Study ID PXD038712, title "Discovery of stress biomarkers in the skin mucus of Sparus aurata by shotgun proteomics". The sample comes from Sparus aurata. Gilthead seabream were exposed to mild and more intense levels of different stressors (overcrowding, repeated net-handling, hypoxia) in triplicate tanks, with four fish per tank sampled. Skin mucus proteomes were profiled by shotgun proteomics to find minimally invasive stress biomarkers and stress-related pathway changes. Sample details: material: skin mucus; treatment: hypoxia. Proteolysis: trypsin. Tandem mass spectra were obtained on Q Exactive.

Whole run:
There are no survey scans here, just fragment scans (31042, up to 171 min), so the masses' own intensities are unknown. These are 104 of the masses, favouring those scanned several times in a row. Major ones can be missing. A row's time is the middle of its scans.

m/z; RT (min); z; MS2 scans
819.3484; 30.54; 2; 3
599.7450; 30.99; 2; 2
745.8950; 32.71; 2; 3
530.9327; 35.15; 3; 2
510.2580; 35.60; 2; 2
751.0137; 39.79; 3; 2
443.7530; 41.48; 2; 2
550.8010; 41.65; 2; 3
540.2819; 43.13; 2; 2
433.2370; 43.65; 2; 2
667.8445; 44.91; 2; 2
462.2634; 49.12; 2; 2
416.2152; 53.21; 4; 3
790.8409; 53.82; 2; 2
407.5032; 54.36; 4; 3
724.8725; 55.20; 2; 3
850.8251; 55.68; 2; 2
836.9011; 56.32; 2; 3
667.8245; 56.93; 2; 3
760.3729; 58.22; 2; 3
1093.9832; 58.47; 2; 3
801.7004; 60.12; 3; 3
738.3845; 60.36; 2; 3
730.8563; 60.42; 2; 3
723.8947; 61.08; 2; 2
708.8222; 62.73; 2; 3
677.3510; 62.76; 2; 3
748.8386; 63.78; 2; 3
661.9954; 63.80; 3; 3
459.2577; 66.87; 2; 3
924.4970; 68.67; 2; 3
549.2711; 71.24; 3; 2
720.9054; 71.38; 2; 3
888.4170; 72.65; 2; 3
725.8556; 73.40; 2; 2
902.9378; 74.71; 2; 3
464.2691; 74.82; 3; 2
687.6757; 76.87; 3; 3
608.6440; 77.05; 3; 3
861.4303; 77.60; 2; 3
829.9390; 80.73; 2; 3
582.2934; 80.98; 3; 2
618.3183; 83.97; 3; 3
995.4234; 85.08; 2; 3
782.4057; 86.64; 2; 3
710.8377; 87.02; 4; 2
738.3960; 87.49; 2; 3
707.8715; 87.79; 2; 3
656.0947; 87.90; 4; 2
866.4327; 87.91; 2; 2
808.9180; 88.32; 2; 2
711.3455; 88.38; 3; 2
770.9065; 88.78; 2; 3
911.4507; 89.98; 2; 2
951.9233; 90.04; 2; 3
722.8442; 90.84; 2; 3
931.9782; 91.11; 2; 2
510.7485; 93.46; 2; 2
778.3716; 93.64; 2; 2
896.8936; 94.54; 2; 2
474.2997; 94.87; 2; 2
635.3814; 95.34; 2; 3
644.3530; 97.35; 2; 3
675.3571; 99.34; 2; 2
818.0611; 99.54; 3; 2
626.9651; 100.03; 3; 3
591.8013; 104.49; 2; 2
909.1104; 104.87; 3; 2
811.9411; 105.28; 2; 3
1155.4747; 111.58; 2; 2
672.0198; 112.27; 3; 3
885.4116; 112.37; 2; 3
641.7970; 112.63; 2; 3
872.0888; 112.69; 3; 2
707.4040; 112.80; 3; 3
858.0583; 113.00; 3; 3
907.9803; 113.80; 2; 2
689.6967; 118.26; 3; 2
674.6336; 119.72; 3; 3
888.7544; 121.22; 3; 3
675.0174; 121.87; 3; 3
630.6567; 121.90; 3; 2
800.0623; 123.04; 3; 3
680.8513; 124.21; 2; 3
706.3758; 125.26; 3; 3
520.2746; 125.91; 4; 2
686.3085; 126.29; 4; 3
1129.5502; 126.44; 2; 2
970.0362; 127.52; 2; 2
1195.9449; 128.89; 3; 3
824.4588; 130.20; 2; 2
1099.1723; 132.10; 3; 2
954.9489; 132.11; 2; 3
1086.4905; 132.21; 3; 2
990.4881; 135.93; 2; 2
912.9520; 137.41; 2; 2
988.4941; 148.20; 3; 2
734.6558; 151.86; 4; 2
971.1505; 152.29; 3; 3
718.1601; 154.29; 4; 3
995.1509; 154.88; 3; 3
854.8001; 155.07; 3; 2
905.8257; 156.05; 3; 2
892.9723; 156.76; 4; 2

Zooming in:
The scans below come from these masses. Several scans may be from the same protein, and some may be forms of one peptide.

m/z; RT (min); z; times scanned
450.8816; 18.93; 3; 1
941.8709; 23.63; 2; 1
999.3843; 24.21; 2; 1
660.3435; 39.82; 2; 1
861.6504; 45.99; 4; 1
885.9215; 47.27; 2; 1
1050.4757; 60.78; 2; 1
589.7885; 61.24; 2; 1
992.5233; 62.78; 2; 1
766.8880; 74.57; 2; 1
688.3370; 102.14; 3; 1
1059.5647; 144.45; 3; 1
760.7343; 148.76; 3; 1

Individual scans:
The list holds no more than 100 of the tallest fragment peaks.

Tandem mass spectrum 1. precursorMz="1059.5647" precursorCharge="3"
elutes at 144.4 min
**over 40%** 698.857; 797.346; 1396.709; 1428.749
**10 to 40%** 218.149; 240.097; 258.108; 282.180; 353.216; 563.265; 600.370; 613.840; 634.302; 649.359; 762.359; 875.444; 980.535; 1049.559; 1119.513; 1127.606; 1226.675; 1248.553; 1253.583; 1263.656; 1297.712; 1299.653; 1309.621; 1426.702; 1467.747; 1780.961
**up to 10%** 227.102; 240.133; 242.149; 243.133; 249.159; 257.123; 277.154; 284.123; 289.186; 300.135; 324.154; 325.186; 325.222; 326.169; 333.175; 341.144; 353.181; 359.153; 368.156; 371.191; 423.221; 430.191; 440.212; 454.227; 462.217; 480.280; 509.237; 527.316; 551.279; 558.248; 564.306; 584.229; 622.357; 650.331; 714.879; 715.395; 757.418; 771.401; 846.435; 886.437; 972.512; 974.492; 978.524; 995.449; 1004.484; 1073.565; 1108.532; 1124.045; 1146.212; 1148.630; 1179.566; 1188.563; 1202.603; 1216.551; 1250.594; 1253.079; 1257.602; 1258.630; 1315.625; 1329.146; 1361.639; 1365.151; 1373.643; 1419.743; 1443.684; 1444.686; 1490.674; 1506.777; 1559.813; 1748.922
Match: KLIGDPNLEFVAMPALAPPEVQMDPTLAAK - 0.99
Fragment assignments: y13 at 1396.709; y13++ at 698.857; b13 at 1428.749; y6 at 600.370; PAL internal at 282.180; b12 at 1297.712; b17 at 1780.961; y12 at 1299.653; b12++ at 649.359; y2 at 218.149; PALA internal at 353.216; b10 at 1127.606; b9 at 980.535; y14 at 1467.747; b11++ at 613.840; b11 at 1226.675; y17 at 1748.922; b10++ at 564.306; y9 at 974.492; b29-H2O++ at 1506.777; PNLE internal at 454.227; y8 at 846.435; PPEV internal at 423.221; PNL internal at 325.186; LE internal at 243.133; y3 at 289.186; y7 at 715.395; PE internal at 227.102; b5 at 527.316; y10 at 1073.565; AMP internal at 300.135; PPEVQ internal at 551.279; PPE internal at 324.154; b13++ at 714.879; y12++ at 650.331; DPNL internal at 440.212; y11 at 1202.603; PEV internal at 326.169
Likely co-fragmented peptide: ATEQQLEEMRVQLEELEDELQATEDAK (3+), giving y3 at 333.175; b4 at 430.191; y4 at 462.217; b5 at 558.248; y5 at 563.265; y6 at 634.302; y7 at 762.359; y8 at 875.444; y9 at 1004.484; y10 at 1119.513; b10 at 1216.551; y11 at 1248.553; b11 at 1315.625; y12 at 1361.639; b12 at 1443.684; y13 at 1490.674

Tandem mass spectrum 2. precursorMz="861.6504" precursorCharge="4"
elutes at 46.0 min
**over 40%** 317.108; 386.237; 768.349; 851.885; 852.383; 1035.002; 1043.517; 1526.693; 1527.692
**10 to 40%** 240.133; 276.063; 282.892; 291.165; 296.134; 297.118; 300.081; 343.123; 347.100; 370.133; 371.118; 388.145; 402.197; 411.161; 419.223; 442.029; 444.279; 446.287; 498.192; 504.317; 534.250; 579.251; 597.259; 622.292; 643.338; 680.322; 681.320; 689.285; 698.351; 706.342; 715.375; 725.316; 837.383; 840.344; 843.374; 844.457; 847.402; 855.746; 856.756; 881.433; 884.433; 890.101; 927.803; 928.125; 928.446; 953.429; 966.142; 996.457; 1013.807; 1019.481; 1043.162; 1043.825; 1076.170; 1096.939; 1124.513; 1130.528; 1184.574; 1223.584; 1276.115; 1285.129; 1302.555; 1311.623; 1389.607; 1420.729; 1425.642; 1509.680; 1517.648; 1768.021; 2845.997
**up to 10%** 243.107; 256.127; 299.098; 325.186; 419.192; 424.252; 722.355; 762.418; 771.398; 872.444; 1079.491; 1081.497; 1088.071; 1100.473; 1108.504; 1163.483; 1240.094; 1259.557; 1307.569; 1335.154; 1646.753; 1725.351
Match: SNDAC[Carbamidomethyl]DLTAQNGKPVQVKEEEEETQEQPAAK - 0.99
Fragment assignments: b3 at 317.108; y4 at 386.237; y18++ at 1035.002; b4 at 388.145; y27+++ at 1019.481; y24+++ at 890.101; y26+++ at 966.142; y13 at 1517.648; b4-NH3 at 371.118; b3-NH3 at 300.081; y21++ at 1184.574; y6 at 643.338; y28+++ at 1043.162; DAC[Carbamidomethyl] internal at 347.100; y10 at 1130.528; y25+++ at 927.803; PAA internal at 240.133; b4-H2O at 370.133; b3-H2O at 299.098; y8 at 872.444; y29+++ at 1081.497; y7 at 771.398; y22-NH3++ at 1240.094; y11 at 1259.557; PVQV internal at 424.252; PVQ internal at 325.186
Likely co-fragmented peptide: GHTDSVQDISFDQSGK (2+), giving y3 at 291.165; b3 at 296.134; b4 at 411.161; y4 at 419.223; b5 at 498.192; y5 at 534.250; b6 at 597.259; y6 at 681.320; b7 at 725.316; y7 at 768.349; b8 at 840.344; y8 at 881.433; b9 at 953.429; y9 at 996.457; y10 at 1124.513; y11 at 1223.584; b12 at 1302.555; y13 at 1425.642; y14 at 1526.693

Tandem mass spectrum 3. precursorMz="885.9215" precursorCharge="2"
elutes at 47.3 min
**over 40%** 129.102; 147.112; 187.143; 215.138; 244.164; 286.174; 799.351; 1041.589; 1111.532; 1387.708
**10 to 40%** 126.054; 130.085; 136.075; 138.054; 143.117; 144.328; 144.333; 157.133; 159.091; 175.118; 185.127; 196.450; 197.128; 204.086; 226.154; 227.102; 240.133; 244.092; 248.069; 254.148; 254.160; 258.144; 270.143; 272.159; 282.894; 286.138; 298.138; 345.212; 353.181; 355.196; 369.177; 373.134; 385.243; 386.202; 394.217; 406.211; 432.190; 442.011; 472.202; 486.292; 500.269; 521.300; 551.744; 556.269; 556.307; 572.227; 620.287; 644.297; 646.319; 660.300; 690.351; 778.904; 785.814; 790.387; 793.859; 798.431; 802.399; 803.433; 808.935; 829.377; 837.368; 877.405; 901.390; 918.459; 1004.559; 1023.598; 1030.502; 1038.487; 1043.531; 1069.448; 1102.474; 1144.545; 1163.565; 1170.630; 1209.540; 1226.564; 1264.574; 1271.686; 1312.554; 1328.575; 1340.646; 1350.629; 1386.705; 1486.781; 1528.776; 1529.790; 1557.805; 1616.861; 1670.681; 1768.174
Match: IASC[Carbamidomethyl]IDPSHGLTDEQK - 0.99
Fragment assignments: y1-H2O at 129.102; a3 at 244.164; y10 at 1111.532; y1 at 147.112; y11 at 1226.564; b6 at 660.300; y1-NH3 at 130.085; y7 at 790.387; b2 at 185.127; y3-H2O at 386.202; y2-NH3 at 258.144; y14++ at 793.859; y15++ at 829.377; DEQ internal at 373.134; y10++ at 556.269; parent-NH3++ at 877.405; y11-NH3 at 1209.540; y5 at 620.287; b3 at 272.159; a2 at 157.133; b4 at 432.190; b3-H2O at 254.148

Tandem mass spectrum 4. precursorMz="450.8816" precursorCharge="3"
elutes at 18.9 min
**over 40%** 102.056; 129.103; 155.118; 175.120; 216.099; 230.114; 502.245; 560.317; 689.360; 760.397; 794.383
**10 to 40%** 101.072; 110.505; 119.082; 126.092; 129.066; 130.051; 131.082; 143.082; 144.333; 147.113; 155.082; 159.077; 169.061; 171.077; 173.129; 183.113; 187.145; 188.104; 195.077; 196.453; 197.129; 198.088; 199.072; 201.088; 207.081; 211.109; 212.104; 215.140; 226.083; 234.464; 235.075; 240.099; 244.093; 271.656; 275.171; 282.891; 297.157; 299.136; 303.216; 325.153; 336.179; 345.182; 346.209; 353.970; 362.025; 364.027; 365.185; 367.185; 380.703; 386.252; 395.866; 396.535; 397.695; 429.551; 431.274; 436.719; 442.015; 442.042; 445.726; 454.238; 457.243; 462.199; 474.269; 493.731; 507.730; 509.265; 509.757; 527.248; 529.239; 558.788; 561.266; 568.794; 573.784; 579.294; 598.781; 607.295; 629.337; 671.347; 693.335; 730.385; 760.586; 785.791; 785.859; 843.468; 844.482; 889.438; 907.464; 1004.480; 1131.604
Match: M[Oxidation]SINEAEEQRK - 0.99
Fragment assignments: y8++ at 502.245; immonium E at 102.056; y5 at 689.360; y6 at 760.397; y4 at 560.317; y1-H2O at 129.103; y3 at 431.274; y1 at 147.113; b2-CH4SO at 171.077; y5-H2O at 671.347; immonium Q at 101.072; y5-H2O++ at 336.179; parent-CH4SO+++ at 429.551; y9++ at 558.788; y8-NH3++ at 493.731; b2 at 235.075; a2 at 207.081; y4-H2O++ at 271.656; y7 at 889.438; y5++ at 345.182; y2 at 303.216; y6++ at 380.703; b5-CH4SO at 527.248; b4 at 462.199

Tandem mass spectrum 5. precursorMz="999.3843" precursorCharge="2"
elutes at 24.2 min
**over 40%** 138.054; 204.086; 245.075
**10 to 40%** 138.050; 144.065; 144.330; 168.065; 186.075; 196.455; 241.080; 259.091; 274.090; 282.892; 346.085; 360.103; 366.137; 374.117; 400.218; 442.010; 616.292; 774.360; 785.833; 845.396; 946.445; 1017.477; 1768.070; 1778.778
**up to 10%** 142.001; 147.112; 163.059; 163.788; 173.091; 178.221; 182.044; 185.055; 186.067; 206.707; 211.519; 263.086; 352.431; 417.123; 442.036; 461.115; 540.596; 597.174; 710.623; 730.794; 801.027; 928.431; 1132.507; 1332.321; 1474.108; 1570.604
Match: GKVDSESAATADDDDEEED - 0.90
Fragment assignments: y2-H2O at 245.075; b9 at 845.396; b10 at 946.445; b8 at 774.360; b6 at 616.292; b11 at 1017.477; b4 at 400.218; y3-H2O at 374.117; DDD internal at 346.085; DDE internal at 360.103; b12 at 1132.507; b10-H2O at 928.431; ADDD internal at 417.123; DDDD internal at 461.115; y2 at 263.086

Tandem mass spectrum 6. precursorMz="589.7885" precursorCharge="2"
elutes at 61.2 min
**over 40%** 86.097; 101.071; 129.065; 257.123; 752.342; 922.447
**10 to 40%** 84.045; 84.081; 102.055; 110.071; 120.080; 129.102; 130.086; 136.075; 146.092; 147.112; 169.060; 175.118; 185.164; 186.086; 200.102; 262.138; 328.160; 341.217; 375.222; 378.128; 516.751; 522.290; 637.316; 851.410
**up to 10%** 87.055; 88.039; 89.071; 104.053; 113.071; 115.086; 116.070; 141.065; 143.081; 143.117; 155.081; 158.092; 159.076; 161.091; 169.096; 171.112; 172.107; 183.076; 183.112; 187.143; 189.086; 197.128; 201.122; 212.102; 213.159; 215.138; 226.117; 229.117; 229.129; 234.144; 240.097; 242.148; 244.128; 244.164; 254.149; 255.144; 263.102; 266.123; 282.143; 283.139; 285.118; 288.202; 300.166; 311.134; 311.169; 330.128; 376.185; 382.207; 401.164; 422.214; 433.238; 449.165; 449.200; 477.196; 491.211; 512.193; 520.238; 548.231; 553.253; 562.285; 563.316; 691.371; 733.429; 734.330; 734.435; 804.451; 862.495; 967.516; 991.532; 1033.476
Match: not identified

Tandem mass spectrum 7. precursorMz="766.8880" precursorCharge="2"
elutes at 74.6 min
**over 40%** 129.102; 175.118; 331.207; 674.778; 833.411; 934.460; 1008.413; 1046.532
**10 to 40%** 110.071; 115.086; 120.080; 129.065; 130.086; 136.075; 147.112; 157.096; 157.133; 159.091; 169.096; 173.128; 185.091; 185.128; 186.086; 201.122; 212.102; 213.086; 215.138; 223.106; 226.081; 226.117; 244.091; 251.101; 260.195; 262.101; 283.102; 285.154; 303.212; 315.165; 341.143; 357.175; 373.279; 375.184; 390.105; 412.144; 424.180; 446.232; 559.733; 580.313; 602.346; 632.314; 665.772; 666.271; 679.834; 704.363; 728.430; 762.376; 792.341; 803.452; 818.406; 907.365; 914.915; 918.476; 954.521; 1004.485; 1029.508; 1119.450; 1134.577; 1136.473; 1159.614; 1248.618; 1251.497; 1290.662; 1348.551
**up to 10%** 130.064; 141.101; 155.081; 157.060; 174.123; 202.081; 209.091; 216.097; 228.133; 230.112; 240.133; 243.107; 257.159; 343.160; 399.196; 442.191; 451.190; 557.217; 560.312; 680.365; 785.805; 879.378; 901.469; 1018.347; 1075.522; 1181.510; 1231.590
Match: VGQNSLTAC[Carbamidomethyl]GGDLLK - 0.99
Fragment assignments: y9 at 934.460; a2 at 129.102; y8 at 833.411; y11 at 1134.577; y1 at 147.112; y12 at 1248.618; y7 at 762.376; y6 at 602.346; b3 at 285.154; y1-NH3 at 130.086; b2 at 157.096; y2 at 260.195; y3 at 373.279; C[Carbamidomethyl]GGD internal at 390.105; y13-H2O++ at 679.834; NSL internal at 315.165; b4 at 399.196; a3 at 257.159; y12-NH3 at 1231.590; GGDL internal at 343.160

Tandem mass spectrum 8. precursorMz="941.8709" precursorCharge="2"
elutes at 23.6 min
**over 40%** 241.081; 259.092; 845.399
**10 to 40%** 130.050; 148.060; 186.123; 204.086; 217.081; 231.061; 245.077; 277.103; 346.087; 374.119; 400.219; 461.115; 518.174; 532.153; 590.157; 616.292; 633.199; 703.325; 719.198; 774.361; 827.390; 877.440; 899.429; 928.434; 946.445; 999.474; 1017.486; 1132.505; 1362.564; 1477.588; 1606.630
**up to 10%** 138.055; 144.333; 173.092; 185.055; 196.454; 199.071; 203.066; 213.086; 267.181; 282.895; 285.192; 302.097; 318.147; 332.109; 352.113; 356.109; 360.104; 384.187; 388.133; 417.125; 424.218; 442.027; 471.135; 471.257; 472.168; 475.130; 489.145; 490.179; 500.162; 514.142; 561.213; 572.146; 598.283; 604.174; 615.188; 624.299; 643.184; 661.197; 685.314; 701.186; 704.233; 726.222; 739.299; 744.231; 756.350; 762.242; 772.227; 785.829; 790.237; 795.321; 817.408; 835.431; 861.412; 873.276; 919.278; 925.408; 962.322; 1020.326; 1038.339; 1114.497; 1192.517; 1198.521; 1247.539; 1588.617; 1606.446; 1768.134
Relative to scan 5, this peptide measures about 115.03 Da lighter. The peaks in common include that scan's b4, b6, b8, b9, b10, b11 and b12. Shifted by that mass: scan 5's y2 to 148.060 (y1 here).
Match: GKVDSESAATADDDDEEE - 0.99
Fragment assignments: y2-H2O at 259.092; b9 at 845.399; b10 at 946.445; y1 at 148.060; b8 at 774.361; DDDD internal at 461.115; b12 at 1132.505; b15 at 1477.588; b11 at 1017.486; DDD internal at 346.087; DE internal at 245.077; b6 at 616.292; b16 at 1606.630; y2 at 277.103; DD internal at 231.061; b2 at 186.123; b10-H2O at 928.434; b14 at 1362.564; b4 at 400.219; y1-H2O at 130.050; DEE internal at 374.119; b11-H2O at 999.474; b7 at 703.325; b9-H2O at 827.390; SE internal at 217.081; b13 at 1247.539; b6-H2O at 598.283; b8-H2O at 756.350; DDEE internal at 489.145; y3-H2O at 388.133; DS internal at 203.066; DDE internal at 360.104; ADDD internal at 417.125; y8-H2O at 919.278; b3 at 285.192; DS-H2O internal at 185.055; b16-H2O at 1588.617; DDDE internal at 475.130; ADD internal at 302.097; DEE-H2O internal at 356.109; y9 at 1038.339; a9 at 817.408; AT internal at 173.092; b3-H2O at 267.181; y9-H2O at 1020.326; b7-H2O at 685.314; b15++ at 739.299; DSE internal at 332.109; SE-H2O internal at 199.071; b12-H2O at 1114.497

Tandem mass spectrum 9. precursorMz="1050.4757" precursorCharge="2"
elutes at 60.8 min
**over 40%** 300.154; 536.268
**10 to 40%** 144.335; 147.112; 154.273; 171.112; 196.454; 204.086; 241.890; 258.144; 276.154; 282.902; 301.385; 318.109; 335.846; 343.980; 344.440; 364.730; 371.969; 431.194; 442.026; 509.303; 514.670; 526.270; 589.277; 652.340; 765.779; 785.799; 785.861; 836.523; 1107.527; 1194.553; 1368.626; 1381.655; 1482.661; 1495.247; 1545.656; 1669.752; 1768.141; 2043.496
Match: LGEMWNSSSAEDKQPYEK at M+1 - 0.99
Fragment assignments: y4 at 536.268; b3 at 300.154; y13 at 1482.661; y12 at 1368.626; y1 at 147.112; y10 at 1194.553; GEM internal at 318.109; b2 at 171.112; y2-H2O at 258.144; y2 at 276.154; y9 at 1107.527; b14-H2O at 1545.656; b4 at 431.194

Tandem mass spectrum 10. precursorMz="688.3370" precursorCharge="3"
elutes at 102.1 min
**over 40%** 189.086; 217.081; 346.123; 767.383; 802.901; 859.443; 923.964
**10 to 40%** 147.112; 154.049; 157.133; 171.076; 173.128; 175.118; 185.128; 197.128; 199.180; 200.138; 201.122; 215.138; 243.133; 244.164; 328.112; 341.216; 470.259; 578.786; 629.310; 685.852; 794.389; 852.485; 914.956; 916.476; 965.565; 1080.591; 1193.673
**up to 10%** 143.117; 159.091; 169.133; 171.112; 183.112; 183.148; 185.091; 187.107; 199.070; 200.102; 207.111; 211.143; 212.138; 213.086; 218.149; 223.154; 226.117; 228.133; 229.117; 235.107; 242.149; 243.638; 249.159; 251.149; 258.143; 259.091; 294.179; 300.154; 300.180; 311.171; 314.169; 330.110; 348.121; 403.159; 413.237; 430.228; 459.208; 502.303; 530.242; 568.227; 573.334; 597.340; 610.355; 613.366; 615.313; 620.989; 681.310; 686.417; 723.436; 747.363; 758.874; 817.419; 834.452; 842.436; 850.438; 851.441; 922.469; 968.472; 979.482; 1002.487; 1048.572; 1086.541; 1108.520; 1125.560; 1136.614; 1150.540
Match: SEELAYITHSLEEETRR - 0.99
Fragment assignments: y13++ at 802.901; b2 at 217.081; y12++ at 767.383; a2 at 189.086; y15++ at 923.964; y14++ at 859.443; b3 at 346.123; y11++ at 685.852; y1 at 175.118; y10++ at 629.310; LA internal at 185.128; IT internal at 215.138; SL internal at 201.122; SL-CO internal at 173.128; EL internal at 243.133; y13-NH3++ at 794.389; LA-CO internal at 157.133; y9++ at 578.786; y15-H2O++ at 914.956; IT-H2O internal at 197.128; b3-H2O at 328.112; SL-H2O internal at 183.112; y16-H2O++ at 979.482; b2-H2O at 199.070; b4 at 459.208; y14-H2O++ at 850.438; AY internal at 235.107; EE internal at 259.091; y12-NH3++ at 758.874; y8-NH3 at 1002.487; AY-CO internal at 207.111; ELA internal at 314.169; b5 at 530.242

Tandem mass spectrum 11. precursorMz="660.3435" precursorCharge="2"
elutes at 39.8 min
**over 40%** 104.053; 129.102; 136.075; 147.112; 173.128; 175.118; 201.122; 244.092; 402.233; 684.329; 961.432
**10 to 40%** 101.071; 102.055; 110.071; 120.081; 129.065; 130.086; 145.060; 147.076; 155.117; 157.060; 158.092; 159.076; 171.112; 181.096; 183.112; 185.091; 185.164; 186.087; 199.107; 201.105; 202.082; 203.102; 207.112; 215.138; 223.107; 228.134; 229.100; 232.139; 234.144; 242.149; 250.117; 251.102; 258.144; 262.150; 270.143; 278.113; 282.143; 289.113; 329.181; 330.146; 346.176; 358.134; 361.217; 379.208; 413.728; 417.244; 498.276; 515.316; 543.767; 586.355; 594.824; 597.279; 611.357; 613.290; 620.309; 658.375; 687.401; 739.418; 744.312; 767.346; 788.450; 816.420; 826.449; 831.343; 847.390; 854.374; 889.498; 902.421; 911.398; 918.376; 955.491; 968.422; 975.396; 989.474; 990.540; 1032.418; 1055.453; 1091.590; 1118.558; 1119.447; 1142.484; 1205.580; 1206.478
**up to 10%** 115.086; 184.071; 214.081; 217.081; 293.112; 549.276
Match: LSYESQIHVSR at M+1 - 0.99
Fragment assignments: immonium Y at 136.075; b2 at 201.122; a2 at 173.128; y1 at 175.118; y7 at 826.449; y4 at 498.276; b2-H2O at 183.112; immonium H at 110.071; y8 at 955.491; QIH internal at 379.208; immonium Q at 101.071; y2 at 262.150; y3 at 361.217; y5 at 611.357; b3-H2O at 346.176; SQI internal at 329.181; y9 at 1118.558; immonium E at 102.055; y1-NH3 at 158.092; y7++ at 413.728; y10 at 1205.580; y6 at 739.418

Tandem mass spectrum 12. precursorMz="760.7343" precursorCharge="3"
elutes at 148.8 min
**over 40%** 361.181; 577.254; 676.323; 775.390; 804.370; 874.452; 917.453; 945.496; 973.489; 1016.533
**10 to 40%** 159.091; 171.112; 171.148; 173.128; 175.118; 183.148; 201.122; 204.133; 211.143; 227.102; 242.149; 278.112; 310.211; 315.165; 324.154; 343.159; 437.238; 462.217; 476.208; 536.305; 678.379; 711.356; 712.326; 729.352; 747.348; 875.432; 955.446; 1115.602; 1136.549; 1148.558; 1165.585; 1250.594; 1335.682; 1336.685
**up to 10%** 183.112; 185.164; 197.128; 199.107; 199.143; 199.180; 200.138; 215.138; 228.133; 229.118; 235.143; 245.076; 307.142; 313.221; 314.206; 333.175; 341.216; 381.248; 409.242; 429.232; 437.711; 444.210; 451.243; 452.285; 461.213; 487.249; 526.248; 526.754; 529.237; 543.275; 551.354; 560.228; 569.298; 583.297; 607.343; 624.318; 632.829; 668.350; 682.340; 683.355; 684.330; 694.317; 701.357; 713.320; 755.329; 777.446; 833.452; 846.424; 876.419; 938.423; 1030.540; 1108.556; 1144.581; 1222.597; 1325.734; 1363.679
Match: SILDNWPEPIVAAVVVTDGER - 0.99
Fragment assignments: y7 at 775.390; y6 at 676.323; y3 at 361.181; y5 at 577.254; y9 at 945.496; y10 at 1016.533; y8 at 874.452; a2 at 173.128; b2 at 201.122; PI-CO internal at 183.148; y1 at 175.118; b6 at 729.352; y11 at 1115.602; y4 at 476.208; PI internal at 211.143; b8 at 955.446; PE internal at 227.102; VAA internal at 242.149; b10-NH3 at 1148.558; VA internal at 171.112; PIV internal at 310.211; PEPI internal at 437.238; b12 isotope at 1336.685; LDN internal at 343.159; b10 at 1165.585; b6-NH3 at 712.326; b12 at 1335.682; PEPIV internal at 536.305; VV-CO internal at 171.148; immonium W at 159.091; PEP internal at 324.154; y13 at 1325.734; PEPIVA internal at 607.343; PIVAA internal at 452.285; PIVA internal at 381.248; VAAV internal at 341.216; b5 at 543.275; b5-NH3 at 526.248; LD internal at 229.118; VV internal at 199.143; a6 at 701.357; b8-NH3 at 938.423; PE-CO internal at 199.107; LDNW internal at 529.237; b3 at 314.206; b2-H2O at 183.112; b4 at 429.232; PIVAAV internal at 551.354; y5-NH3 at 560.228
Likely co-fragmented peptide: RFFPYYVYNIIGGLDEEGK (3+), giving y2 at 204.133; y3 at 333.175; b3 at 451.243; y4 at 462.217; b5 at 711.356; y7 at 747.348; y8 at 804.370; y9 at 917.453; b7 at 973.489; y10 at 1030.540; b8 at 1136.549; y11 at 1144.581; b9 at 1250.594; b10 at 1363.679

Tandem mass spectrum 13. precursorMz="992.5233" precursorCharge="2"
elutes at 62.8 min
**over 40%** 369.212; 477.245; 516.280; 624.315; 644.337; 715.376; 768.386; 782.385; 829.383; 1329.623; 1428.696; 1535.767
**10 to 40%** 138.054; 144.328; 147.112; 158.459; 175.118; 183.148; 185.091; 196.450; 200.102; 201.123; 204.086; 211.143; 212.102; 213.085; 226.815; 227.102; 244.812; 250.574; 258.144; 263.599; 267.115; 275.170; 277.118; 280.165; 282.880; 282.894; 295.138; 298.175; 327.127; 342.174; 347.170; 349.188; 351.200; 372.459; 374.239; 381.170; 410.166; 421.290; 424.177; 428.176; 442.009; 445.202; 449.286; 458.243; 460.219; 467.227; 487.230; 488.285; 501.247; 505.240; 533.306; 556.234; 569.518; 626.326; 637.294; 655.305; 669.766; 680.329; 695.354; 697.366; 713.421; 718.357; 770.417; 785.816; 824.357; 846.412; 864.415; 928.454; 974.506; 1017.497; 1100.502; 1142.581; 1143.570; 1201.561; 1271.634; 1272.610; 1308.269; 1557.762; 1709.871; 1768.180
Match: VLVHPPQAGQDEPELVQK - 0.90
Fragment assignments: y14 at 1535.767; y14++ at 768.386; y1 at 147.112; y2-NH3 at 258.144; a4 at 421.290; y6 at 713.421; b12 at 1271.634; y3 at 374.239; b11 at 1142.581; b4 at 449.286; b16 at 1709.871; y2 at 275.170

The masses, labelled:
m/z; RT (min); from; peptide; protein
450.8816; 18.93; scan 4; M[Oxidation]SINEAEEQRK; Desmoplakin b (A0A671W240)
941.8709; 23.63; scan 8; GKVDSESAATADDDDEEE; hmgb1b
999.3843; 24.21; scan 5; GKVDSESAATADDDDEEED; hmgb1b
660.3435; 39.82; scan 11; LSYESQIHVSR at M+1; Desmoplakin b (A0A671W240)
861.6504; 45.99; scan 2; SNDAC[Carbamidomethyl]DLTAQNGKPVQVKEEEEETQEQPAAK; PARP2
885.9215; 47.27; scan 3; IASC[Carbamidomethyl]IDPSHGLTDEQK; ACAD8
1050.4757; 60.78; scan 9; LGEMWNSSSAEDKQPYEK at M+1; hmgb1b
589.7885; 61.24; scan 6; not assigned; -
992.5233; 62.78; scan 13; VLVHPPQAGQDEPELVQK; CLPP
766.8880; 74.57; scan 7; VGQNSLTAC[Carbamidomethyl]GGDLLK; PARP2
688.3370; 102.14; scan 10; SEELAYITHSLEEETRR; Desmoplakin b (A0A671W240)
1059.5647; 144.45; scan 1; KLIGDPNLEFVAMPALAPPEVQMDPTLAAK; RAN
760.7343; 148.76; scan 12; SILDNWPEPIVAAVVVTDGER; ME2

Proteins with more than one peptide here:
- Scans 2 and 7: 2 peptides of Poly [ADP-ribose] polymerase (PARP2, A0A671WGA3). These scans cover residues 98-128 and 226-240 of its 649 residues.
- Scans 4, 10 and 11: 3 peptides of Desmoplakin b (LOC115591463, A0A671W240). These scans cover residues 903-913, 953-963 and 1019-1035 of its 2346 residues.
- Scans 5, 8 and 9: 3 peptides of High mobility group box 1b (hmgb1b, A0A671Y0Q5). These scans cover residues 128-145 and 165-183 of its 200 residues.